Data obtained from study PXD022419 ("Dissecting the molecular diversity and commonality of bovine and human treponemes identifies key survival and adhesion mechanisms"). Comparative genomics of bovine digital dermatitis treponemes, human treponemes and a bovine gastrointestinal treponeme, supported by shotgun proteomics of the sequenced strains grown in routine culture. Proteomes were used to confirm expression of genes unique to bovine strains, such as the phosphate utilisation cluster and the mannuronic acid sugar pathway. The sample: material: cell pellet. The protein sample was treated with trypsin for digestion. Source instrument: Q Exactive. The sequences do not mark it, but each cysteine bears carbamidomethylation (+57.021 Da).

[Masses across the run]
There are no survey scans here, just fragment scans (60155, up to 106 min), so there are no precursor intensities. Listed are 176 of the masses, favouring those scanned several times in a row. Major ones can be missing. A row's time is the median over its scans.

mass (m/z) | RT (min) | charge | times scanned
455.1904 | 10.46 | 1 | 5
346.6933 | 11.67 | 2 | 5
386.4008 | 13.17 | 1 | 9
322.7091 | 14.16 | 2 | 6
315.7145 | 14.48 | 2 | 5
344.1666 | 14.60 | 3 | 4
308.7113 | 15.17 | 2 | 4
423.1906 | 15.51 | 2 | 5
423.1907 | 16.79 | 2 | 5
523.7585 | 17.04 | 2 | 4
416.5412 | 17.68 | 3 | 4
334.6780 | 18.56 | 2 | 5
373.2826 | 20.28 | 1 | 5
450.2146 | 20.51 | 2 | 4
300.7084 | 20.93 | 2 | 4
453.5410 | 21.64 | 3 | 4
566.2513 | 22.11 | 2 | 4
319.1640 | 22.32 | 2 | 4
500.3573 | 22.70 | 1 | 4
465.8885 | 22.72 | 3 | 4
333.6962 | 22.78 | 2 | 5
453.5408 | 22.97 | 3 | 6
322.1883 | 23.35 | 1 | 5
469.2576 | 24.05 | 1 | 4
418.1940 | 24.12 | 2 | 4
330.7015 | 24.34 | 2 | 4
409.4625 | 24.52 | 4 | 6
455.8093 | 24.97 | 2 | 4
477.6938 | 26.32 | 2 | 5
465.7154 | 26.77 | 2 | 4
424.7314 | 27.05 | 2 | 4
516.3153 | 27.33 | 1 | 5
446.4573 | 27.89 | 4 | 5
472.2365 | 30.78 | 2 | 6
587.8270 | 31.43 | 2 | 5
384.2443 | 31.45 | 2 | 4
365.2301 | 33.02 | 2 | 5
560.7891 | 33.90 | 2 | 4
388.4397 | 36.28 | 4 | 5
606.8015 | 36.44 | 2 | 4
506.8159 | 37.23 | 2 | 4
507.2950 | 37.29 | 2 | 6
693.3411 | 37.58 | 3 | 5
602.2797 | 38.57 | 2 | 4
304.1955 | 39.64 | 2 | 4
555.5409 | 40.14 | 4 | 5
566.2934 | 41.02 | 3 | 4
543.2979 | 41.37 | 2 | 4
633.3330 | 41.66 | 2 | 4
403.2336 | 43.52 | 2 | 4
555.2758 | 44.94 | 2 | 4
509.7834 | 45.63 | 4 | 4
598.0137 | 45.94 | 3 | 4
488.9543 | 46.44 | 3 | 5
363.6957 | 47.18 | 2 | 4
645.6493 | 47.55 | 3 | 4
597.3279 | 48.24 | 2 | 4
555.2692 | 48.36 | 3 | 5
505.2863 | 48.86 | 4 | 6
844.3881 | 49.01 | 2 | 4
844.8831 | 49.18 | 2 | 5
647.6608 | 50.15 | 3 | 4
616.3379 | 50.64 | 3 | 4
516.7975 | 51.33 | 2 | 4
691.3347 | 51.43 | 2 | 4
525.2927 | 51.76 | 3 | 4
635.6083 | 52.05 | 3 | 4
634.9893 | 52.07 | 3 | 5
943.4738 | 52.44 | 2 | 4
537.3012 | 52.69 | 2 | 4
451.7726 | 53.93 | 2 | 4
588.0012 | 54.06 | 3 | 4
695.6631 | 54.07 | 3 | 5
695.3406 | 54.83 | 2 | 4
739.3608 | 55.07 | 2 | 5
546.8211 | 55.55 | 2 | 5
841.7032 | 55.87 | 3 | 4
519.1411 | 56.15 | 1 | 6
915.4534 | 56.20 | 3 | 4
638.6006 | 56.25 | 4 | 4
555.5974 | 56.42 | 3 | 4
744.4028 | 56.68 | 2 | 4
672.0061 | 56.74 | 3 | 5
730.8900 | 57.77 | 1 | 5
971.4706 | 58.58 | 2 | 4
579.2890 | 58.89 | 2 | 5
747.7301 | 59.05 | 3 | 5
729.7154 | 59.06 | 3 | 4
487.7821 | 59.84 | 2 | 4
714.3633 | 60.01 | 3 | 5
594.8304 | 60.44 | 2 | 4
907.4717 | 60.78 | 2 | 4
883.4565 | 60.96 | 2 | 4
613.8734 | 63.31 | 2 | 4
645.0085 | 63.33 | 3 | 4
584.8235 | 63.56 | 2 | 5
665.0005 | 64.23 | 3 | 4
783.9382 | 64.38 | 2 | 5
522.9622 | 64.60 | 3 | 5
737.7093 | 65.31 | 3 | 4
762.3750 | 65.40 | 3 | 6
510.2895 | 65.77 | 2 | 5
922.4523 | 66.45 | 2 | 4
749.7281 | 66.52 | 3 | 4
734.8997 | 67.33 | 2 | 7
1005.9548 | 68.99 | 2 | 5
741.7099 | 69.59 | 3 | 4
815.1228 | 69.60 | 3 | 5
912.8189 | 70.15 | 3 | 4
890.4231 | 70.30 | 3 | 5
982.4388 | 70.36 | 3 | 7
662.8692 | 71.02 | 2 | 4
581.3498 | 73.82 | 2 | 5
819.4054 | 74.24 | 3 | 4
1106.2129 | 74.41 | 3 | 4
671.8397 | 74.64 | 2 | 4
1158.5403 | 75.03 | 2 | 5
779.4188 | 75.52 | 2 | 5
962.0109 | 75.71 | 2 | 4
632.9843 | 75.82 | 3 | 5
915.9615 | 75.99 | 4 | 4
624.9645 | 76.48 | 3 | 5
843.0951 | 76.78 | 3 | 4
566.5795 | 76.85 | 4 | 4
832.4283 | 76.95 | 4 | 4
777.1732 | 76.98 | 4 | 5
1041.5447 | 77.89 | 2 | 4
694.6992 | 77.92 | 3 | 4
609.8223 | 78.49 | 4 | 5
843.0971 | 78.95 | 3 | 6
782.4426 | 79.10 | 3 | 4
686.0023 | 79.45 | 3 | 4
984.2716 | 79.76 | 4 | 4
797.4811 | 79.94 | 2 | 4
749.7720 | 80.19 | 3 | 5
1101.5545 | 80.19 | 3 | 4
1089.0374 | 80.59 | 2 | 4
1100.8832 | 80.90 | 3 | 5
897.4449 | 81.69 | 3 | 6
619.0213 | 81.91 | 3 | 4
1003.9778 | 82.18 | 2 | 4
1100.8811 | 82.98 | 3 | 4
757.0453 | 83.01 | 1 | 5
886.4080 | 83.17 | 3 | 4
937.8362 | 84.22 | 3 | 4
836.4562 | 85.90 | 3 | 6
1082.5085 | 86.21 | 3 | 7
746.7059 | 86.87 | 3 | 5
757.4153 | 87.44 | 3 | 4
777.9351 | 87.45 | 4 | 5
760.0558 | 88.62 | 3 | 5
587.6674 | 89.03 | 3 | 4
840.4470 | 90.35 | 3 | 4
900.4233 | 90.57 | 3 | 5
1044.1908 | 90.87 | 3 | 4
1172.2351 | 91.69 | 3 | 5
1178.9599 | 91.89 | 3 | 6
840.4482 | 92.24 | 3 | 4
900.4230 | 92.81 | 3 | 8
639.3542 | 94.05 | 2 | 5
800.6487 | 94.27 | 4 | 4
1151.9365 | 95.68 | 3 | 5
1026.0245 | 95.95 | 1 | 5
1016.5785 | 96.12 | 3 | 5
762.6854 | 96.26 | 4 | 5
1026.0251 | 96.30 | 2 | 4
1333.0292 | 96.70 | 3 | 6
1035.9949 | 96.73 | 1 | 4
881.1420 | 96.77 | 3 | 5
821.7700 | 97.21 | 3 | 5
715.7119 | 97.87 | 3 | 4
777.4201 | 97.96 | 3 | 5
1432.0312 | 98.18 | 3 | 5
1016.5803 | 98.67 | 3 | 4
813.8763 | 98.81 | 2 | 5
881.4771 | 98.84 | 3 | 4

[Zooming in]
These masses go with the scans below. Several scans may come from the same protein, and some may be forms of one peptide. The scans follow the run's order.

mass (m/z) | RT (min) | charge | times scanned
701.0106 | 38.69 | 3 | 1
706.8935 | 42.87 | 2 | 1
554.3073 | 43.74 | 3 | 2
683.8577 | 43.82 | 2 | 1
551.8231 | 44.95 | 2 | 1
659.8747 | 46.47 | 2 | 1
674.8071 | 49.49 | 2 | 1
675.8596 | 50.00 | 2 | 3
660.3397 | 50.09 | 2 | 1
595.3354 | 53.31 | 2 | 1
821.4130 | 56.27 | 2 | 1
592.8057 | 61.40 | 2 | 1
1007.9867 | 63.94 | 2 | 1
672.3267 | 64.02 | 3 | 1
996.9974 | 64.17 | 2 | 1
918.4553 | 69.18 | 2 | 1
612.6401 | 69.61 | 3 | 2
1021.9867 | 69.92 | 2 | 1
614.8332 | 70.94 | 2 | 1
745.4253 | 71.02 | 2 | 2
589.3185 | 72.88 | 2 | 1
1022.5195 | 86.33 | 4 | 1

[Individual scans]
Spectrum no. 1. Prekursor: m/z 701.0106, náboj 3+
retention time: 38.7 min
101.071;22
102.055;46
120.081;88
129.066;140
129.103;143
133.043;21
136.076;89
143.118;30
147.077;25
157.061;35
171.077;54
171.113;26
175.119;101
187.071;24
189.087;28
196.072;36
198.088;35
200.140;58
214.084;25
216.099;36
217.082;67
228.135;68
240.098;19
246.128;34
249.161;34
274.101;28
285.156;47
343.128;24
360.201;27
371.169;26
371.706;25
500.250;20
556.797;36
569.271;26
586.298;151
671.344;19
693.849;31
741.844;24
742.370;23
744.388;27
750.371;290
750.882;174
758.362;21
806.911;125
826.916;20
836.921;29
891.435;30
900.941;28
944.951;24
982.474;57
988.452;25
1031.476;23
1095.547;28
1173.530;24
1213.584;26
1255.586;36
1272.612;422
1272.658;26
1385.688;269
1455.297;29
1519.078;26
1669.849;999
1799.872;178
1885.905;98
Peptide call: AGSSEGLNICIQERPENAR
Reliability: 99%
Protein: Carbohydrate kinase, FGGY family protein (FUT82_04330, A0A0B7GVZ8, Treponema phagedenis)
Ions assigned:
| m/z | ion |
|---|---|
| 101.071 | a2 |
| 102.055 | E immonium |
| 129.066 | b2 |
| 133.043 | C(cam) immonium |
| 143.118 | int. GL-CO |
| 171.113 | int. GL |
| 175.119 | y1 |
| 187.071 | int. EG |
| 189.087 | int. SE-CO |
| 198.088 | b3-H2O |
| 200.140 | int. LN-CO |
| 216.099 | b3 |
| 217.082 | int. SE |
| 228.135 | int. LN |
| 285.156 | int. GLN |
| 360.201 | y3 |
| 371.706 | y6++ |
| 500.250 | y8++ |
| 556.797 | y9++ |
| 569.271 | y5-NH3 |
| 586.298 | y5 |
| 750.371 | y12++ |
| 758.362 | b14++ |
| 806.911 | y13++ |
| 826.916 | y14-NH3++ |
| 891.435 | y15-NH3++ |
| 982.474 | y8-NH3 |
| 1095.547 | y9-NH3 |
| 1255.586 | y10-NH3 |
| 1272.612 | y10 |
| 1385.688 | y11 |
| 1669.849 | y14 |
| 1885.905 | y16 |

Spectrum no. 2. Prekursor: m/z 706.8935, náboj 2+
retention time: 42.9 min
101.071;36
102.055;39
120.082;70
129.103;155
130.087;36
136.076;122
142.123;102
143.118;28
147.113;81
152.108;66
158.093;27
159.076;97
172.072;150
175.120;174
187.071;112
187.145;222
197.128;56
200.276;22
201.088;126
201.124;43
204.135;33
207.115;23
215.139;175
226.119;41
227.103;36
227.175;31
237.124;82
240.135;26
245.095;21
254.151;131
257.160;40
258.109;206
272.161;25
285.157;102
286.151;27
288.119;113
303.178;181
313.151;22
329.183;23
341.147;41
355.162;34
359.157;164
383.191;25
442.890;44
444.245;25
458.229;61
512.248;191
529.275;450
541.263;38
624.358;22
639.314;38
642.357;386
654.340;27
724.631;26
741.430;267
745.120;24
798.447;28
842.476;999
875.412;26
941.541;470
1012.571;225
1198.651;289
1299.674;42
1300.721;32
Peptide call: LTGEAVTVLPEQR
Reliability: 99%
Protein: Carbohydrate kinase, FGGY family protein (FUT82_04330, A0A0B7GVZ8, Treponema phagedenis)
Ions assigned:
| m/z | ion |
|---|---|
| 101.071 | Q immonium |
| 102.055 | E immonium |
| 158.093 | y1-NH3 |
| 159.076 | int. TG |
| 175.120 | y1 |
| 187.071 | int. GE |
| 187.145 | a2 |
| 197.128 | b2-H2O |
| 201.088 | int. EA |
| 201.124 | int. VT |
| 215.139 | b2 |
| 227.103 | int. PE |
| 254.151 | b3-H2O |
| 258.109 | int. EQ |
| 272.161 | b3 |
| 286.151 | y2-NH3 |
| 288.119 | int. TGE |
| 303.178 | y2 |
| 355.162 | int. PEQ |
| 359.157 | int. TGEA |
| 383.191 | b4-H2O |
| 512.248 | y4-NH3 |
| 529.275 | y4 |
| 624.358 | y5-H2O |
| 642.357 | y5 |
| 654.340 | b7-H2O |
| 741.430 | y6 |
| 842.476 | y7 |
| 941.541 | y8 |
| 1012.571 | y9 |
| 1198.651 | y11 |

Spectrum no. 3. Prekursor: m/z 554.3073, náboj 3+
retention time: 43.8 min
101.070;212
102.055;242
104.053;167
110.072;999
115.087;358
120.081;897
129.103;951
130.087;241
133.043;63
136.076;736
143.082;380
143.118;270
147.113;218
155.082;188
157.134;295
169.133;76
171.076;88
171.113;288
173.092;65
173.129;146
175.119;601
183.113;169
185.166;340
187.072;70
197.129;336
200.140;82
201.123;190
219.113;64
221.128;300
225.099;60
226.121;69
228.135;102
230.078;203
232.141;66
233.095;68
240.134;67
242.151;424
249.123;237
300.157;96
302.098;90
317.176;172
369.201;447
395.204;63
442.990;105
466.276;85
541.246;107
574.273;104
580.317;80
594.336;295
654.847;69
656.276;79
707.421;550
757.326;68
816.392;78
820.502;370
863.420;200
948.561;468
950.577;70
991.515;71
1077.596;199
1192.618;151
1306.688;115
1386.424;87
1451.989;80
Peptide call: AAVINDEGALLQYKR
Reliability: 99%
Protein: Carbohydrate kinase, FGGY family protein (FUT82_04330, A0A0B7GVZ8, Treponema phagedenis)
Ions assigned:
| m/z | ion |
|---|---|
| 101.070 | Q immonium |
| 102.055 | E immonium |
| 115.087 | a2 |
| 136.076 | Y immonium |
| 143.082 | b2 |
| 175.119 | y1 |
| 242.151 | b3 |
| 302.098 | int. DEG |
| 466.276 | y3 |
| 594.336 | y4 |
| 707.421 | y5 |
| 820.502 | y6 |
| 948.561 | y8 |
| 1077.596 | y9 |
| 1192.618 | y10 |
| 1306.688 | y11 |

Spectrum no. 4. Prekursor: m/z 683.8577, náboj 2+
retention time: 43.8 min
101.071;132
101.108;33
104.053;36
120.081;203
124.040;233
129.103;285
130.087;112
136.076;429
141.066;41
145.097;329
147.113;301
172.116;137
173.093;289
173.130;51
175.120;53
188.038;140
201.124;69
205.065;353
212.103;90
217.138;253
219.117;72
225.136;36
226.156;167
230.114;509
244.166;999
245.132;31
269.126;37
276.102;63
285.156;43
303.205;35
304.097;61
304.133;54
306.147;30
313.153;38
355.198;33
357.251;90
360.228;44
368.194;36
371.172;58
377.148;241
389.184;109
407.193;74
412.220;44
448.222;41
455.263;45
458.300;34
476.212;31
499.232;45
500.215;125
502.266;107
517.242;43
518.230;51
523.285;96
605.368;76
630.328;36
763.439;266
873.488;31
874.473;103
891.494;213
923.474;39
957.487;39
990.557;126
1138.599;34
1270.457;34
Peptide call: TAGM(ox)VQGTFTLPK
Reliability: 99%
Protein: Uncharacterized protein (TPHV1_310012, A0A0B7GV42, Treponema phagedenis)
Ions assigned:
| m/z | ion |
|---|---|
| 101.071 | Q immonium |
| 101.108 | K immonium |
| 104.053 | M immonium |
| 120.081 | F immonium |
| 129.103 | y1-H2O |
| 130.087 | y1-NH3 |
| 145.097 | a2 |
| 147.113 | y1 |
| 173.093 | b2 |
| 205.065 | int. GM(ox) |
| 212.103 | b3-H2O |
| 226.156 | y2-H2O |
| 230.114 | b3 |
| 244.166 | y2 |
| 276.102 | int. AGM(ox) |
| 285.156 | int. VQG |
| 304.133 | int. GM(ox)V |
| 306.147 | int. GTF |
| 313.153 | b4-CH4SO |
| 357.251 | y3 |
| 377.148 | b4 |
| 407.193 | int. GTFT |
| 412.220 | b5-CH4SO |
| 458.300 | y4 |
| 605.368 | y5 |
| 763.439 | y7 |
| 873.488 | y8-H2O |
| 874.473 | y8-NH3 |
| 891.494 | y8 |
| 990.557 | y9 |

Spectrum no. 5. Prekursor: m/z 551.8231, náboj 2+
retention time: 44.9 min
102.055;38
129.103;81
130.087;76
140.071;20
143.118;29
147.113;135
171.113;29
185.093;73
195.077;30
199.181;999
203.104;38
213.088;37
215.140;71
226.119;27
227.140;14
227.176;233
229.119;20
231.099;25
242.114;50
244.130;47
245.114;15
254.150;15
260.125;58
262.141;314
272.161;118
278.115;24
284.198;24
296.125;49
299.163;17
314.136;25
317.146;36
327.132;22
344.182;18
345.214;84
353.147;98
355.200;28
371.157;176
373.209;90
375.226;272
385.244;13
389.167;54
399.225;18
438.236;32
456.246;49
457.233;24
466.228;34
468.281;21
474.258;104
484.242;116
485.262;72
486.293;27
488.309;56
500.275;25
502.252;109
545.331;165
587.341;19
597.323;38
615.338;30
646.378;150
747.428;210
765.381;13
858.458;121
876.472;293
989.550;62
Peptide call: LLETTGLIDK
Reliability: 99%
Protein: Uncharacterized protein (TPHV1_310012, A0A0B7GV42, Treponema phagedenis)
Ions assigned:
| m/z | ion |
|---|---|
| 102.055 | E immonium |
| 129.103 | y1-H2O |
| 130.087 | y1-NH3 |
| 143.118 | int. GL-CO |
| 147.113 | y1 |
| 171.113 | int. GL |
| 185.093 | int. TT-H2O |
| 199.181 | a2 |
| 203.104 | int. TT |
| 213.088 | int. ET-H2O |
| 227.176 | b2 |
| 229.119 | int. ID |
| 231.099 | int. ET |
| 242.114 | int. TTG-H2O |
| 244.130 | y2-H2O |
| 245.114 | y2-NH3 |
| 254.150 | int. TGL-H2O |
| 260.125 | int. TTG |
| 262.141 | y2 |
| 272.161 | int. TGL |
| 284.198 | int. GLI |
| 344.182 | int. LET |
| 373.209 | int. TTGL |
| 375.226 | y3 |
| 385.244 | int. TGLI |
| 389.167 | int. ETTG |
| 399.225 | int. GLID |
| 488.309 | y4 |
| 545.331 | y5 |
| 587.341 | a6 |
| 597.323 | b6-H2O |
| 615.338 | b6 |
| 646.378 | y6 |
| 747.428 | y7 |
| 858.458 | y8-H2O |
| 876.472 | y8 |
| 989.550 | y9 |

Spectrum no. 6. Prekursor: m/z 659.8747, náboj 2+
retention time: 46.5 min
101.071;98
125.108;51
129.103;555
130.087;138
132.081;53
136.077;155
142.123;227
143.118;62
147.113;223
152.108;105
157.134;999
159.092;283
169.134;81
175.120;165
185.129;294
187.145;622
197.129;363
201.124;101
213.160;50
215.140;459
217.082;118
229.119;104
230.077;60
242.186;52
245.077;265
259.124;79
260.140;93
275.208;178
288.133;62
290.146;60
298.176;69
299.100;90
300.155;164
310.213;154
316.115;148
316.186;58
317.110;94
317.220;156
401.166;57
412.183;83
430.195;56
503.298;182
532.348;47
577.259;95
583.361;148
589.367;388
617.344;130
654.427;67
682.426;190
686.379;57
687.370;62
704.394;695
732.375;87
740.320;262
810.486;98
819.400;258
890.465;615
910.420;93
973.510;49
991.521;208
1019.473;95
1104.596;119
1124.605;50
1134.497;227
Peptide call: LTLTWN(deam)GGSLKK
Reliability: 99%
Protein: Uncharacterized protein (TPHV1_310012, A0A0B7GV42, Treponema phagedenis)
Ions assigned:
| m/z | ion |
|---|---|
| 129.103 | y1-H2O |
| 130.087 | y1-NH3 |
| 147.113 | y1 |
| 159.092 | W immonium |
| 187.145 | a2 |
| 197.129 | b2-H2O |
| 201.124 | int. SL |
| 215.140 | b2 |
| 230.077 | int. N(deam)GG |
| 242.186 | int. LK |
| 260.140 | int. TW-CO |
| 275.208 | y2 |
| 288.133 | int. TW |
| 298.176 | int. TLT-H2O |
| 310.213 | b3-H2O |
| 316.186 | int. TLT |
| 317.110 | int. N(deam)GGS |
| 532.348 | y5 |
| 589.367 | y6 |
| 686.379 | y7-H2O |
| 687.370 | y7-NH3 |
| 704.394 | y7 |
| 973.510 | y9-H2O |
| 991.521 | y9 |
| 1104.596 | y10 |

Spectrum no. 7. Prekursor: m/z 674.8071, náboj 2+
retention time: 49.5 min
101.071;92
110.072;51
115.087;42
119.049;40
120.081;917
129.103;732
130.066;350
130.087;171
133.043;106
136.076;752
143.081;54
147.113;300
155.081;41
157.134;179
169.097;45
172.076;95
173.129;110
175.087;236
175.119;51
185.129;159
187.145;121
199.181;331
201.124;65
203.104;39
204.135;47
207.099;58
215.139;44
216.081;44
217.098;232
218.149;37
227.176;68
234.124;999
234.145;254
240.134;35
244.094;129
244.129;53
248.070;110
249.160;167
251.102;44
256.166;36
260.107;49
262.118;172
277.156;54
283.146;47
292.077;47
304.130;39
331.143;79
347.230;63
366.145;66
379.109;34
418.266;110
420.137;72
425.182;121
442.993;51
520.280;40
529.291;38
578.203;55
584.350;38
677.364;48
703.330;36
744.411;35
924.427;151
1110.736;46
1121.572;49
Peptide call: NFYSCMQAISK
Reliability: 99%
Protein: Carbohydrate kinase, FGGY family protein (FUT82_04330, A0A0B7GVZ8, Treponema phagedenis)
Ions assigned:
| m/z | ion |
|---|---|
| 101.071 | Q immonium |
| 120.081 | F immonium |
| 129.103 | y1-H2O |
| 130.087 | y1-NH3 |
| 133.043 | C(cam) immonium |
| 136.076 | Y immonium |
| 147.113 | y1 |
| 157.134 | int. AI-CO |
| 173.129 | int. IS-CO |
| 185.129 | int. AI |
| 201.124 | int. IS |
| 234.124 | a2 |
| 234.145 | y2 |
| 248.070 | int. SC |
| 251.102 | int. YS |
| 260.107 | int. MQ |
| 262.118 | b2 |
| 292.077 | int. CM |
| 331.143 | int. MQA |
| 347.230 | y3 |
| 379.109 | int. SCM |
| 418.266 | y4 |
| 420.137 | int. CMQ |
| 425.182 | b3 |
| 677.364 | y6 |
| 924.427 | y8 |

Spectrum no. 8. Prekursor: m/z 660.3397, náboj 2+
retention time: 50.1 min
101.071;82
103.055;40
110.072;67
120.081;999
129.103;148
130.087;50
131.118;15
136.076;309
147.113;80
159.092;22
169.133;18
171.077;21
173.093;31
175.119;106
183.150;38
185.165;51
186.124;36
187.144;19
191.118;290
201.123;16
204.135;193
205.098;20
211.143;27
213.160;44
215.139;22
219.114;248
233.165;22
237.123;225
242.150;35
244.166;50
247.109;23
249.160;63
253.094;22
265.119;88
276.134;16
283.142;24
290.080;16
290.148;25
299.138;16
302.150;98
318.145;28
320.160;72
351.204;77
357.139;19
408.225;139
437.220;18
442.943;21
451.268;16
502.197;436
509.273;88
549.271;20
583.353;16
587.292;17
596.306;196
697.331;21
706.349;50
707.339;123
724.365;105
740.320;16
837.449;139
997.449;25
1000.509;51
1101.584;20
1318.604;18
Peptide call: FATYLQSTGFGK
Reliability: 99%
Protein: Carbohydrate kinase, FGGY family protein (FUT82_04330, A0A0B7GVZ8, Treponema phagedenis)
Ions assigned:
| m/z | ion |
|---|---|
| 101.071 | Q immonium |
| 120.081 | F immonium |
| 129.103 | y1-H2O |
| 130.087 | y1-NH3 |
| 136.076 | Y immonium |
| 147.113 | y1 |
| 173.093 | int. AT |
| 186.124 | y2-H2O |
| 191.118 | a2 |
| 204.135 | y2 |
| 205.098 | int. GF |
| 219.114 | b2 |
| 237.123 | int. TY-CO |
| 242.150 | int. LQ |
| 247.109 | int. TY-H2O |
| 265.119 | int. TY |
| 302.150 | b3-H2O |
| 320.160 | b3 |
| 351.204 | y3 |
| 408.225 | y4 |
| 509.273 | y5 |
| 596.306 | b5 |
| 706.349 | b6-H2O |
| 707.339 | b6-NH3 |
| 724.365 | b6 |
| 837.449 | y8 |
| 1000.509 | y9 |

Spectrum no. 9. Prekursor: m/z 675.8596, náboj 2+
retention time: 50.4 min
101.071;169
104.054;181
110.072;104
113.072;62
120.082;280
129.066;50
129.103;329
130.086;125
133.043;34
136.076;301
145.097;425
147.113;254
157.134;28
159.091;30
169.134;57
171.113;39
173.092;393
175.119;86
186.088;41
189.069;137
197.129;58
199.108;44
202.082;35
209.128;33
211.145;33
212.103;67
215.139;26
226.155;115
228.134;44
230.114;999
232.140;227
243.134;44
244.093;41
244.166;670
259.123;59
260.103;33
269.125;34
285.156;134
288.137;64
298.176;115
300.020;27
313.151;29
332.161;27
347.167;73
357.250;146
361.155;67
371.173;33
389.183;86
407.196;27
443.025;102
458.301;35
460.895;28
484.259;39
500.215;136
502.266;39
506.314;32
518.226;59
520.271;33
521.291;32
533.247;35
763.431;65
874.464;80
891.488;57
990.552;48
Against scan 4, the neutral mass is about 16.00 Da lighter. The peaks in common include scan 4's b2, b3, y1, y2, y3, y4, y7 and y8. Shifted by that mass: that scan's b4 to 361.155.
Peptide call: TAGMVQGTFTLPK
Reliability: 99%
Protein: Uncharacterized protein (TPHV1_310012, A0A0B7GV42, Treponema phagedenis)
Ions assigned:
| m/z | ion |
|---|---|
| 101.071 | Q immonium |
| 104.054 | M immonium |
| 120.082 | F immonium |
| 129.066 | int. AG |
| 129.103 | y1-H2O |
| 130.086 | y1-NH3 |
| 145.097 | a2 |
| 147.113 | y1 |
| 173.092 | b2 |
| 186.088 | int. QG |
| 189.069 | int. GM |
| 197.129 | int. TL-H2O |
| 211.145 | int. LP |
| 212.103 | b3-H2O |
| 215.139 | int. TL |
| 226.155 | y2-H2O |
| 228.134 | int. VQ |
| 230.114 | b3 |
| 244.166 | y2 |
| 285.156 | int. VQG |
| 288.137 | int. GMV |
| 357.250 | y3 |
| 361.155 | b4 |
| 407.196 | int. GTFT |
| 458.301 | y4 |
| 763.431 | y7 |
| 874.464 | y8-NH3 |
| 891.488 | y8 |

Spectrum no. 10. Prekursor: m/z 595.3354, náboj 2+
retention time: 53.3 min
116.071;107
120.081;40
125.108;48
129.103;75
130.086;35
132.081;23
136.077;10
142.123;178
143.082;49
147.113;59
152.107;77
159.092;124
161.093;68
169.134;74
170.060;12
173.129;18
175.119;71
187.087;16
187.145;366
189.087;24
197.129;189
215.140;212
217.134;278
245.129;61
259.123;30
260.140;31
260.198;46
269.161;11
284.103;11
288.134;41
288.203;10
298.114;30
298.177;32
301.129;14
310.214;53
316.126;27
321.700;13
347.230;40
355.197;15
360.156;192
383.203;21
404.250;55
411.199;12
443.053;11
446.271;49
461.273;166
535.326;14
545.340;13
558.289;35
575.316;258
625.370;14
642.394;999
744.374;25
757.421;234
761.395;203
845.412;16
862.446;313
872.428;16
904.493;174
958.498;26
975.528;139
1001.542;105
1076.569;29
Against scan 6, the neutral mass is about 129.08 Da lighter. Recurring here: scan 6's b2 and y1. Moved by the same mass: scan 6's y7 to 575.316 (y6 here), y9 to 862.446 (y8 here), y10 to 975.528 (y9 here).
Peptide call: LTLTWNGGSLK
Reliability: 99%
Protein: Uncharacterized protein (TPHV1_310012, A0A0B7GV42, Treponema phagedenis)
Ions assigned:
| m/z | ion |
|---|---|
| 129.103 | y1-H2O |
| 130.086 | y1-NH3 |
| 147.113 | y1 |
| 159.092 | W immonium |
| 187.145 | a2 |
| 197.129 | b2-H2O |
| 215.140 | b2 |
| 260.140 | int. TW-CO |
| 260.198 | y2 |
| 288.134 | int. TW |
| 301.129 | int. WN |
| 310.214 | b3-H2O |
| 316.126 | int. NGGS |
| 347.230 | y3 |
| 404.250 | y4 |
| 461.273 | y5 |
| 558.289 | y6-NH3 |
| 575.316 | y6 |
| 744.374 | y7-NH3 |
| 761.395 | y7 |
| 845.412 | y8-NH3 |
| 862.446 | y8 |
| 958.498 | y9-NH3 |
| 975.528 | y9 |
| 1076.569 | y10 |
Probable co-eluting peptide: STPFDPVASLR (2+), giving y1 175.119, b2 189.087, y2 288.203, y4 446.271, y5 545.340, y6 642.394, y7 757.421, y8 904.493, y9 1001.542

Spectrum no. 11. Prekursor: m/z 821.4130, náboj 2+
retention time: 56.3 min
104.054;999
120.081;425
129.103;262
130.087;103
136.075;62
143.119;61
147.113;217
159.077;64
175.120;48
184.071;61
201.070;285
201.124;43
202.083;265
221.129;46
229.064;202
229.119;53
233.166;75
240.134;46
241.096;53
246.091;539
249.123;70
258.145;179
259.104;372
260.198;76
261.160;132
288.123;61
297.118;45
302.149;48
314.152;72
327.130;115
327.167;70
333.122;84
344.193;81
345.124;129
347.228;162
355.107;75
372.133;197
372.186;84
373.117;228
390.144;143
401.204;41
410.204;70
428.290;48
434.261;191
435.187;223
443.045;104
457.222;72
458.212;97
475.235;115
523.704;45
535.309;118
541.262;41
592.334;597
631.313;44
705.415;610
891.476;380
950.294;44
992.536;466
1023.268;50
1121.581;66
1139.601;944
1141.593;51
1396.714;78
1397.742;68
Peptide call: MNSGIFTADIGTSSLK
Reliability: 99%
Protein: Carbohydrate kinase, FGGY family protein (FUT82_04330, A0A0B7GVZ8, Treponema phagedenis)
Ions assigned:
| m/z | ion |
|---|---|
| 104.054 | M immonium |
| 120.081 | F immonium |
| 129.103 | y1-H2O |
| 130.087 | y1-NH3 |
| 147.113 | y1 |
| 159.077 | int. GT |
| 184.071 | int. NS-H2O |
| 201.124 | int. SL |
| 202.083 | int. NS |
| 221.129 | int. FT-CO |
| 229.064 | b2-NH3 |
| 229.119 | int. DI |
| 233.166 | int. IF-CO |
| 240.134 | int. SGI-H2O |
| 246.091 | b2 |
| 249.123 | int. FT |
| 258.145 | int. SGI |
| 259.104 | int. NSG |
| 260.198 | y2 |
| 261.160 | int. IF |
| 333.122 | b3 |
| 347.228 | y3 |
| 372.133 | b4-H2O |
| 372.186 | int. NSGI |
| 373.117 | b4-NH3 |
| 390.144 | b4 |
| 401.204 | int. TADI |
| 434.261 | y4 |
| 435.187 | int. FTAD |
| 535.309 | y5 |
| 592.334 | y6 |
| 705.415 | y7 |
| 891.476 | y9 |
| 992.536 | y10 |
| 1121.581 | y11-H2O |
| 1139.601 | y11 |
| 1396.714 | y14 |

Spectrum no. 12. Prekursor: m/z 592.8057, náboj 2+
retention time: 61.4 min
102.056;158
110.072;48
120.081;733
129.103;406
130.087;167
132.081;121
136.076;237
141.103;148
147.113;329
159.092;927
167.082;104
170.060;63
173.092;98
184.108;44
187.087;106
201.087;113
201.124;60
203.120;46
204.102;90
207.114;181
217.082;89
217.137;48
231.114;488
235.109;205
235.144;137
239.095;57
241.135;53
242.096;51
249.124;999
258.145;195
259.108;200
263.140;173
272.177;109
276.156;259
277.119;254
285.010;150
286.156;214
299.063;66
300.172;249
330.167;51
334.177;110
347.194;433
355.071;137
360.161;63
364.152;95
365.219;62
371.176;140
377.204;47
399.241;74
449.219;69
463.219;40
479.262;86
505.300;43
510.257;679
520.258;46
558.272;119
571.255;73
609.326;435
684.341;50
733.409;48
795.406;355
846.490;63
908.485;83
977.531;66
Peptide call: EFLWVYAEK
Reliability: 99%
Protein: Uncharacterized protein (TPHV1_310012, A0A0B7GV42, Treponema phagedenis)
Ions assigned:
| m/z | ion |
|---|---|
| 102.056 | a1 |
| 120.081 | F immonium |
| 129.103 | y1-H2O |
| 130.087 | y1-NH3 |
| 136.076 | Y immonium |
| 147.113 | y1 |
| 159.092 | W immonium |
| 173.092 | int. AE-CO |
| 201.087 | int. AE |
| 207.114 | int. YA-CO |
| 235.109 | int. YA |
| 235.144 | int. VY-CO |
| 249.124 | a2 |
| 258.145 | y2-H2O |
| 259.108 | b2-H2O |
| 263.140 | int. VY |
| 272.177 | int. LW-CO |
| 276.156 | y2 |
| 277.119 | b2 |
| 286.156 | int. WV |
| 300.172 | int. LW |
| 330.167 | y3-NH3 |
| 334.177 | int. VYA |
| 347.194 | y3 |
| 364.152 | int. YAE |
| 399.241 | int. LWV |
| 449.219 | int. WVY |
| 463.219 | int. VYAE |
| 510.257 | y4 |
| 520.258 | int. WVYA |
| 558.272 | b4-H2O |
| 609.326 | y5 |
| 795.406 | y6 |
| 908.485 | y7 |
Probable co-eluting peptide: QMLSEIVMLDLKTEK (3+), giving y3 377.204, y4 505.300, y6 733.409, y7 846.490, y8 977.531

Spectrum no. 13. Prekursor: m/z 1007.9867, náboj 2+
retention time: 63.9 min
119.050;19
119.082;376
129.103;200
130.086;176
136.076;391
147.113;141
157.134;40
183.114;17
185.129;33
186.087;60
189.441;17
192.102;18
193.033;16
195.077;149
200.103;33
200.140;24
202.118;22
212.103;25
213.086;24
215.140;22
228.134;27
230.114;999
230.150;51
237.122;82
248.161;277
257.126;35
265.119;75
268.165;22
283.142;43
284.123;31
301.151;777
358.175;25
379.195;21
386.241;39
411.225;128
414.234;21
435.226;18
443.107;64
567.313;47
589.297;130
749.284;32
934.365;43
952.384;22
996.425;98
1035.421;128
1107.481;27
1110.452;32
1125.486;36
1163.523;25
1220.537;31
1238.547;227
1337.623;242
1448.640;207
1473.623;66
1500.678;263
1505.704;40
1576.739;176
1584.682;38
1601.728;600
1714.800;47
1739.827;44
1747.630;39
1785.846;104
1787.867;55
Peptide call: TQAITYVLEYEDGVYTK and a sodium ion in place of a proton (+21.982 Da), position not fixed by the fragments
Reliability: 90%
Protein: Uncharacterized protein (TPHV1_310012, A0A0B7GV42, Treponema phagedenis)
Ions assigned:
| m/z | ion |
|---|---|
| 129.103 | y1-H2O |
| 130.086 | y1-NH3 |
| 136.076 | Y immonium |
| 147.113 | y1 |
| 157.134 | int. AI-CO |
| 185.129 | int. AI |
| 200.103 | int. QA |
| 202.118 | a2 |
| 212.103 | b2-H2O |
| 213.086 | b2-NH3 |
| 215.140 | int. IT |
| 230.114 | b2 |
| 230.150 | y2-H2O |
| 237.122 | int. TY-CO |
| 248.161 | y2 |
| 265.119 | int. TY |
| 283.142 | b3-H2O |
| 284.123 | b3-NH3 |
| 301.151 | b3 |
| 386.241 | a4 |
| 411.225 | y3 |
| 414.234 | b4 |
| 567.313 | y5 |
| 996.425 | y8 |
| 1107.481 | y9-H2O |
| 1125.486 | y9 |
| 1220.537 | y10-H2O |
| 1238.547 | y10 |
| 1337.623 | y11 |
| 1448.640 | b12 |
| 1500.678 | y12 |
| 1505.704 | b13 |
| 1584.682 | y13-NH3 |
| 1601.728 | y13 |
| 1714.800 | y14 |
| 1785.846 | y15 |

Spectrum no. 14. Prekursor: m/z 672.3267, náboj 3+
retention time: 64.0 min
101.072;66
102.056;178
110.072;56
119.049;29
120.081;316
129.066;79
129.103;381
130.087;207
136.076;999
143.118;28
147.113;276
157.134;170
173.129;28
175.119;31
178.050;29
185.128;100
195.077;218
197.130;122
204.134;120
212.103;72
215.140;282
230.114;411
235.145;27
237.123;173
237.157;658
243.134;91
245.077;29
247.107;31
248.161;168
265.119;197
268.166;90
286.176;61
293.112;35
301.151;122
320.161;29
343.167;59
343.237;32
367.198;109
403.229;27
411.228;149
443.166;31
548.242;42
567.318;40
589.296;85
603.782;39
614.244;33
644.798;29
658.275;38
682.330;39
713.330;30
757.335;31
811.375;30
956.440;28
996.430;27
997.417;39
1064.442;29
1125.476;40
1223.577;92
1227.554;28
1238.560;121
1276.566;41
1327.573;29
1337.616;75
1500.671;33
Same neutral mass as scan 13, in a different charge state and at about the same time. A modification may sit on another residue here, which would move the fragments between the two sites. The peaks in common include that scan's y1, y2, y3, y5, y9, y10, y11 and y12.
Peptide call: TQAITYVLEYEDGVYTK and a sodium ion in place of a proton (+21.982 Da), position not fixed by the fragments
Reliability: 90%
Protein: Uncharacterized protein (TPHV1_310012, A0A0B7GV42, Treponema phagedenis)
Ions assigned:
| m/z | ion |
|---|---|
| 101.072 | Q immonium |
| 102.056 | E immonium |
| 129.103 | y1-H2O |
| 130.087 | y1-NH3 |
| 136.076 | Y immonium |
| 147.113 | y1 |
| 212.103 | b2-H2O |
| 230.114 | b2 |
| 248.161 | y2 |
| 268.166 | int. AIT-H2O |
| 286.176 | int. AIT |
| 301.151 | b3 |
| 320.161 | int. GVY |
| 411.228 | y3 |
| 567.318 | y5 |
| 682.330 | y6 |
| 811.375 | y7 |
| 956.440 | y8-H2O |
| 1125.476 | y9 |
| 1238.560 | y10 |
| 1337.616 | y11 |
| 1500.671 | y12 |

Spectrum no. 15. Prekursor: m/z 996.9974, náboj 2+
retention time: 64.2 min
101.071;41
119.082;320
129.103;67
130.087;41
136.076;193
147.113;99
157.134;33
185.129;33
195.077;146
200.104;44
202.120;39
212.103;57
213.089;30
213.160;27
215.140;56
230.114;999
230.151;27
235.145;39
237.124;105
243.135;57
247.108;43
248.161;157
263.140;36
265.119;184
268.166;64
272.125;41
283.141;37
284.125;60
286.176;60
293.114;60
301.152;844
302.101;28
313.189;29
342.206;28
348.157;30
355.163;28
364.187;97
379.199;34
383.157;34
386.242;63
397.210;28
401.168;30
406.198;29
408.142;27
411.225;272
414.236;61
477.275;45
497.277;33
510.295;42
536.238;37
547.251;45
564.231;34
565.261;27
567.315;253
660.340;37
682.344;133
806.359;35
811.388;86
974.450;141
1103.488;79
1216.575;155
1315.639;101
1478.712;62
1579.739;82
Compared with scan 14, the neutral mass is about 21.98 Da lighter. The peaks in common include scan 14's b2, b3, y1, y2, y3, y5, y6 and y7. Moved by the same mass: that scan's y9 to 1103.488, y10 to 1216.575, y11 to 1315.639, y12 to 1478.712.
Peptide call: TQAITYVLEYEDGVYTK
Reliability: 99%
Protein: Uncharacterized protein (TPHV1_310012, A0A0B7GV42, Treponema phagedenis)
Ions assigned:
| m/z | ion |
|---|---|
| 101.071 | Q immonium |
| 129.103 | y1-H2O |
| 130.087 | y1-NH3 |
| 136.076 | Y immonium |
| 147.113 | y1 |
| 157.134 | int. AI-CO |
| 185.129 | int. AI |
| 200.104 | int. QA |
| 202.120 | a2 |
| 212.103 | b2-H2O |
| 213.089 | b2-NH3 |
| 213.160 | int. VL |
| 215.140 | int. IT |
| 230.114 | b2 |
| 230.151 | y2-H2O |
| 235.145 | int. YV-CO |
| 237.124 | int. TY-CO |
| 243.135 | int. LE |
| 247.108 | int. TY-H2O |
| 248.161 | y2 |
| 263.140 | int. YV |
| 265.119 | int. TY |
| 268.166 | int. AIT-H2O |
| 272.125 | int. DGV |
| 283.141 | b3-H2O |
| 284.125 | b3-NH3 |
| 286.176 | int. AIT |
| 293.114 | int. EY |
| 301.152 | b3 |
| 302.101 | int. EDG |
| 313.189 | int. QAI |
| 342.206 | int. VLE |
| 364.187 | int. TYV |
| 386.242 | a4 |
| 397.210 | b4-NH3 |
| 401.168 | int. EDGV |
| 406.198 | int. LEY |
| 408.142 | int. YED |
| 411.225 | y3 |
| 414.236 | b4 |
| 477.275 | int. ITYV |
| 497.277 | b5-H2O |
| 510.295 | y4 |
| 567.315 | y5 |
| 660.340 | b6-H2O |
| 682.344 | y6 |
| 811.388 | y7 |
| 974.450 | y8 |
| 1103.488 | y9 |
| 1216.575 | y10 |
| 1315.639 | y11 |
| 1478.712 | y12 |

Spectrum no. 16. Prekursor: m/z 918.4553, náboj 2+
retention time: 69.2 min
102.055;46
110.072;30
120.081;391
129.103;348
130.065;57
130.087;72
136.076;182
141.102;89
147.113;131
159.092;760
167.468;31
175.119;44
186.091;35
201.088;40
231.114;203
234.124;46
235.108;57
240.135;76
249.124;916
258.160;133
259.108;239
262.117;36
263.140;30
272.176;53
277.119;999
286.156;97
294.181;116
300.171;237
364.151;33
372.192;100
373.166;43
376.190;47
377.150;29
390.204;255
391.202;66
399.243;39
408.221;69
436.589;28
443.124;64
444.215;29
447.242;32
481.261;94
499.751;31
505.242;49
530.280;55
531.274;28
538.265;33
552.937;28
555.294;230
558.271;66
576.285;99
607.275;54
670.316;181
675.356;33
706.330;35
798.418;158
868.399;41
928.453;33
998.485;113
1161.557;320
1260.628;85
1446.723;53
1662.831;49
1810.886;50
Against scan 12, this peptide measures about 651.30 Da heavier. Shared peaks include scan 12's b2 and y1. Shifted by that mass: scan 12's y3 to 998.485 (y8 here), y4 to 1161.557 (y9 here), y5 to 1260.628 (y10 here), y6 to 1446.723 (y11 here).
Peptide call: EFLWVYAEKDFNFK
Reliability: 99%
Protein: Uncharacterized protein (TPHV1_310012, A0A0B7GV42, Treponema phagedenis)
Ions assigned:
| m/z | ion |
|---|---|
| 102.055 | a1 |
| 120.081 | F immonium |
| 129.103 | y1-H2O |
| 130.087 | y1-NH3 |
| 136.076 | Y immonium |
| 147.113 | y1 |
| 159.092 | W immonium |
| 201.088 | int. AE |
| 234.124 | int. FN-CO |
| 235.108 | int. YA |
| 249.124 | a2 |
| 258.160 | int. WV-CO |
| 259.108 | b2-H2O |
| 262.117 | int. FN |
| 263.140 | int. VY |
| 272.176 | int. LW-CO |
| 277.119 | b2 |
| 286.156 | int. WV |
| 294.181 | y2 |
| 300.171 | int. LW |
| 364.151 | int. YAE |
| 372.192 | b3-H2O |
| 390.204 | b3 |
| 391.202 | y3-NH3 |
| 408.221 | y3 |
| 447.242 | int. FLW |
| 499.751 | y8++ |
| 505.242 | int. KDFN |
| 538.265 | y4-NH3 |
| 555.294 | y4 |
| 558.271 | b4-H2O |
| 576.285 | b4 |
| 670.316 | y5 |
| 675.356 | b5 |
| 706.330 | b11-NH3++ |
| 798.418 | y6 |
| 998.485 | y8 |
| 1161.557 | y9 |
| 1260.628 | y10 |
| 1446.723 | y11 |

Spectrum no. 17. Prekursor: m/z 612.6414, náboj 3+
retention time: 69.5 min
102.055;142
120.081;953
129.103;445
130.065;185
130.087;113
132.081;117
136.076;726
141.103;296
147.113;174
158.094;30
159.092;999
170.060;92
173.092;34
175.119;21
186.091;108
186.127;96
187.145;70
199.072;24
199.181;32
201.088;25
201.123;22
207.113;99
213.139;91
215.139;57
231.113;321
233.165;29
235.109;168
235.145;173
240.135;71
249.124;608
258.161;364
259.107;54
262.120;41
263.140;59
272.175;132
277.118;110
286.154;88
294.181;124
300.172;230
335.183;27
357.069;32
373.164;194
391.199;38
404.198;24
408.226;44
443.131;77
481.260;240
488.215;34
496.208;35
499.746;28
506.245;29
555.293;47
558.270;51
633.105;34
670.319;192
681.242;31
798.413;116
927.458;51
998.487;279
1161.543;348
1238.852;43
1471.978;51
The same neutral mass as scan 16, in a different charge state and at about the same time. Shared peaks include scan 16's y1, y2, y3, y4, y5, y6, y8 and y8++.
Peptide call: EFLWVYAEKDFNFK
Reliability: 99%
Protein: Uncharacterized protein (TPHV1_310012, A0A0B7GV42, Treponema phagedenis)
Ions assigned:
| m/z | ion |
|---|---|
| 102.055 | a1 |
| 120.081 | F immonium |
| 129.103 | y1-H2O |
| 130.087 | y1-NH3 |
| 136.076 | Y immonium |
| 147.113 | y1 |
| 159.092 | W immonium |
| 173.092 | int. AE-CO |
| 201.088 | int. AE |
| 207.113 | int. YA-CO |
| 235.109 | int. YA |
| 235.145 | int. VY-CO |
| 249.124 | a2 |
| 258.161 | int. WV-CO |
| 259.107 | b2-H2O |
| 262.120 | int. FN |
| 263.140 | int. VY |
| 272.175 | int. LW-CO |
| 277.118 | b2 |
| 286.154 | int. WV |
| 294.181 | y2 |
| 300.172 | int. LW |
| 391.199 | y3-NH3 |
| 408.226 | y3 |
| 499.746 | y8++ |
| 555.293 | y4 |
| 558.270 | b4-H2O |
| 670.319 | y5 |
| 798.413 | y6 |
| 927.458 | y7 |
| 998.487 | y8 |

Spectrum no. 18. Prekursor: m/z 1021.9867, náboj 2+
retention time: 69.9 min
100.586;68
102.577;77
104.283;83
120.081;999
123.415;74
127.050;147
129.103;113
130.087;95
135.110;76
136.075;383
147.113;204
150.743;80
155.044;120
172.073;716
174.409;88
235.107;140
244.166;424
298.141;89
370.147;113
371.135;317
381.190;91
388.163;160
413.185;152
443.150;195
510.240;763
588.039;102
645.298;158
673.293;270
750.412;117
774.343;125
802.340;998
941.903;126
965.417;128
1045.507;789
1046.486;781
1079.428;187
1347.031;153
Peptide call: unknown

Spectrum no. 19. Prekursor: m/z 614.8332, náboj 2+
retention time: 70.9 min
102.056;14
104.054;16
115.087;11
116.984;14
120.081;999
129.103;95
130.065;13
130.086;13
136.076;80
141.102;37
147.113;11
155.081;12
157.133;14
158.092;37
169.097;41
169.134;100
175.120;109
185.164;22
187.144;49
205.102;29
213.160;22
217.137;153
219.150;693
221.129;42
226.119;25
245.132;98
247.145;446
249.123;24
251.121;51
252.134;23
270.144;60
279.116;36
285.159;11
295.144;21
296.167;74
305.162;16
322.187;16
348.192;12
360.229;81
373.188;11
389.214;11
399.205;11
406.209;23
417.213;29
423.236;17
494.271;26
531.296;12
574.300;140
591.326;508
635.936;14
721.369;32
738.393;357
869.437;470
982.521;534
Peptide call: FVIMFPATFR
Reliability: 99%
Protein: Uncharacterized protein (TPHV1_310012, A0A0B7GV42, Treponema phagedenis)
Ions assigned:
| m/z | ion |
|---|---|
| 104.054 | M immonium |
| 120.081 | F immonium |
| 141.102 | int. PA-CO |
| 158.092 | y1-NH3 |
| 169.097 | int. PA |
| 175.120 | y1 |
| 185.164 | int. VI-CO |
| 213.160 | int. VI |
| 217.137 | int. IM-CO |
| 219.150 | a2 |
| 221.129 | int. TF-CO |
| 245.132 | int. IM |
| 247.145 | b2 |
| 249.123 | int. TF |
| 251.121 | int. MF-CO |
| 252.134 | int. PAT-H2O |
| 270.144 | int. PAT |
| 279.116 | int. MF |
| 296.167 | y5++ |
| 305.162 | y2-NH3 |
| 322.187 | y2 |
| 360.229 | b3 |
| 406.209 | y3-NH3 |
| 417.213 | int. FPAT |
| 423.236 | y3 |
| 494.271 | y4 |
| 574.300 | y5-NH3 |
| 591.326 | y5 |
| 721.369 | y6-NH3 |
| 738.393 | y6 |
| 869.437 | y7 |
| 982.521 | y8 |

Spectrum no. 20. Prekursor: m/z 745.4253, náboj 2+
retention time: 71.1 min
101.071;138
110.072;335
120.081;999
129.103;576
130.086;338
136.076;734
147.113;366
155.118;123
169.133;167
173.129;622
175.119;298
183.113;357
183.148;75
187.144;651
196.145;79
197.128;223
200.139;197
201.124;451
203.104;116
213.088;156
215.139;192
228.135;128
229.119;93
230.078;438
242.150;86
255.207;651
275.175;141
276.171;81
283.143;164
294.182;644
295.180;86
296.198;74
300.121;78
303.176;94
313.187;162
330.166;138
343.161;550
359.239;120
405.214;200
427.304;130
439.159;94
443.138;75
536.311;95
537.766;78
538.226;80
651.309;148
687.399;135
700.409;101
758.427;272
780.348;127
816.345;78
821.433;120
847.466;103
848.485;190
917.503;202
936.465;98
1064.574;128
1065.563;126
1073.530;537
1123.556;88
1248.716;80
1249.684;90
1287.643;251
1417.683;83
Peptide call: QLALFTQTLDALR
Reliability: 99%
Protein: Alanine racemase (alr, A0A0B7GU37, Treponema phagedenis)
Ions assigned:
| m/z | ion |
|---|---|
| 101.071 | a1 |
| 120.081 | F immonium |
| 175.119 | y1 |
| 242.150 | b2 |
| 295.180 | b3-H2O |
| 313.187 | b3 |
| 359.239 | y3 |
| 917.503 | y8 |
| 1064.574 | y9 |

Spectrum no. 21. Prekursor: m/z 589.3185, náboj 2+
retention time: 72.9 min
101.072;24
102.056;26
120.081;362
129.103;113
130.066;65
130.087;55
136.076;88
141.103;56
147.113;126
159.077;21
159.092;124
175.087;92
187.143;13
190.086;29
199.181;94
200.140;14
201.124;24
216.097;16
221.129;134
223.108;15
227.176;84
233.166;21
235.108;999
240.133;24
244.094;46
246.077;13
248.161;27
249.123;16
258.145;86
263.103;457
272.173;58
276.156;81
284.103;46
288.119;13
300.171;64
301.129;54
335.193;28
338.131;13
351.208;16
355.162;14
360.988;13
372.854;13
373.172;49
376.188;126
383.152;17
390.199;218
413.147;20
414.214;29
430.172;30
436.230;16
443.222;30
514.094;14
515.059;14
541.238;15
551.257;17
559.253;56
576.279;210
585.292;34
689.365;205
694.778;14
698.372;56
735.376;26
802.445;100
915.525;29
Peptide call: DFLLLWNEK
Reliability: 99%
Protein: Carbohydrate kinase, FGGY family protein (FUT82_04330, A0A0B7GVZ8, Treponema phagedenis)
Ions assigned:
| m/z | ion |
|---|---|
| 102.056 | E immonium |
| 120.081 | F immonium |
| 129.103 | y1-H2O |
| 130.087 | y1-NH3 |
| 147.113 | y1 |
| 159.092 | W immonium |
| 199.181 | int. LL-CO |
| 216.097 | int. NE-CO |
| 227.176 | int. LL |
| 235.108 | a2 |
| 244.094 | int. NE |
| 258.145 | y2-H2O |
| 263.103 | b2 |
| 276.156 | y2 |
| 300.171 | int. LW |
| 301.129 | int. WN |
| 373.172 | y3-NH3 |
| 376.188 | b3 |
| 390.199 | y3 |
| 414.214 | int. LWN |
| 430.172 | int. WNE |
| 559.253 | y4-NH3 |
| 576.279 | y4 |
| 689.365 | y5 |
| 802.445 | y6 |
| 915.525 | y7 |

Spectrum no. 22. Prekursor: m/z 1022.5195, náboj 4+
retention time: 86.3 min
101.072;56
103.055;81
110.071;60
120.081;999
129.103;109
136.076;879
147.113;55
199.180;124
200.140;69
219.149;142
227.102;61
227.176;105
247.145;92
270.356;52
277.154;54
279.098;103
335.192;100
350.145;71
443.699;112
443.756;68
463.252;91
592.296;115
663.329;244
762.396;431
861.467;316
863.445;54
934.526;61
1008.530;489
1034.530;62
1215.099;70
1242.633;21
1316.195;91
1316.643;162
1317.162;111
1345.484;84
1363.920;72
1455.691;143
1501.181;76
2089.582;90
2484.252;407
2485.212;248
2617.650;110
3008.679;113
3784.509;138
Peptide call: LLETTGLIDKLTDLEAHPESYSGFYDAVFVVAEQSTK
Reliability: 90%
Protein: Uncharacterized protein (TPHV1_310012, A0A0B7GV42, Treponema phagedenis)
Ions assigned:
| m/z | ion |
|---|---|
| 101.072 | Q immonium |
| 110.071 | H immonium |
| 120.081 | F immonium |
| 129.103 | y1-H2O |
| 136.076 | Y immonium |
| 147.113 | y1 |
| 199.180 | a2 |
| 219.149 | int. VF-CO |
| 227.102 | int. PE |
| 227.176 | b2 |
| 247.145 | int. VF |
| 279.098 | int. YD |
| 335.192 | y3 |
| 463.252 | y4 |
| 592.296 | y5 |
| 663.329 | y6 |
| 762.396 | y7 |
| 861.467 | y8 |
| 1008.530 | y9 |
| 1242.633 | b23++ |
| 2484.252 | b23 |

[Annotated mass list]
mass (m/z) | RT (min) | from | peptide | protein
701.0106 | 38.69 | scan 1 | AGSSEGLNICIQERPENAR | Carbohydrate kinase, FGGY family protein (A0A0B7GVZ8)
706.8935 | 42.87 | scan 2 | LTGEAVTVLPEQR | Carbohydrate kinase, FGGY family protein (A0A0B7GVZ8)
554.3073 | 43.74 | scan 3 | AAVINDEGALLQYKR | Carbohydrate kinase, FGGY family protein (A0A0B7GVZ8)
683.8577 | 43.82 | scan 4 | TAGM(ox)VQGTFTLPK | Uncharacterized protein (A0A0B7GV42)
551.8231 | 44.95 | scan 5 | LLETTGLIDK | Uncharacterized protein (A0A0B7GV42)
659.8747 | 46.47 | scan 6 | LTLTWN(deam)GGSLKK | Uncharacterized protein (A0A0B7GV42)
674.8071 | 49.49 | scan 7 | NFYSCMQAISK | Carbohydrate kinase, FGGY family protein (A0A0B7GVZ8)
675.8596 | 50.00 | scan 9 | TAGMVQGTFTLPK | Uncharacterized protein (A0A0B7GV42)
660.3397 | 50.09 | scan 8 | FATYLQSTGFGK | Carbohydrate kinase, FGGY family protein (A0A0B7GVZ8)
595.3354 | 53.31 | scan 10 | LTLTWNGGSLK | Uncharacterized protein (A0A0B7GV42)
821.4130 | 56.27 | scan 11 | MNSGIFTADIGTSSLK | Carbohydrate kinase, FGGY family protein (A0A0B7GVZ8)
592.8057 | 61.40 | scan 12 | EFLWVYAEK | Uncharacterized protein (A0A0B7GV42)
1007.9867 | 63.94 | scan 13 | TQAITYVLEYEDGVYTK plus a sodium ion in place of a proton (+21.982 Da), site not determined | Uncharacterized protein (A0A0B7GV42)
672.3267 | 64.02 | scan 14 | TQAITYVLEYEDGVYTK with a sodium ion in place of a proton (+21.982 Da) (unlocalised) | Uncharacterized protein (A0A0B7GV42)
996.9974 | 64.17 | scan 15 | TQAITYVLEYEDGVYTK | Uncharacterized protein (A0A0B7GV42)
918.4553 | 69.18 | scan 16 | EFLWVYAEKDFNFK | Uncharacterized protein (A0A0B7GV42)
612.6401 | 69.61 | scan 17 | EFLWVYAEKDFNFK | Uncharacterized protein (A0A0B7GV42)
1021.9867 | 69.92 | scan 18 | not assigned | -
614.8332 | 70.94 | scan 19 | FVIMFPATFR | Uncharacterized protein (A0A0B7GV42)
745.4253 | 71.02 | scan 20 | QLALFTQTLDALR | alr
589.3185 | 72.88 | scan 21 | DFLLLWNEK | Carbohydrate kinase, FGGY family protein (A0A0B7GVZ8)
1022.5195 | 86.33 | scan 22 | LLETTGLIDKLTDLEAHPESYSGFYDAVFVVAEQSTK | Uncharacterized protein (A0A0B7GV42)

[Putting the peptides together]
- Scans 1, 2, 3, 7, 8, 11 and 21: 7 peptides of Carbohydrate kinase, FGGY family protein (FUT82_04330, A0A0B7GVZ8, Treponema phagedenis). These scans cover residues 1-31, 83-91, 135-147, 212-230, 256-267 and 269-279 of its 411 residues.
- Scans 4, 5, 6, 9, 10, 12, 13, 14, 15, 16, 17, 19 and 22: 9 peptides of Uncharacterized protein (TPHV1_310012, A0A0B7GV42, Treponema phagedenis). These scans cover residues 46-72, 81-90, 104-115 and 142-195 of its 198 residues.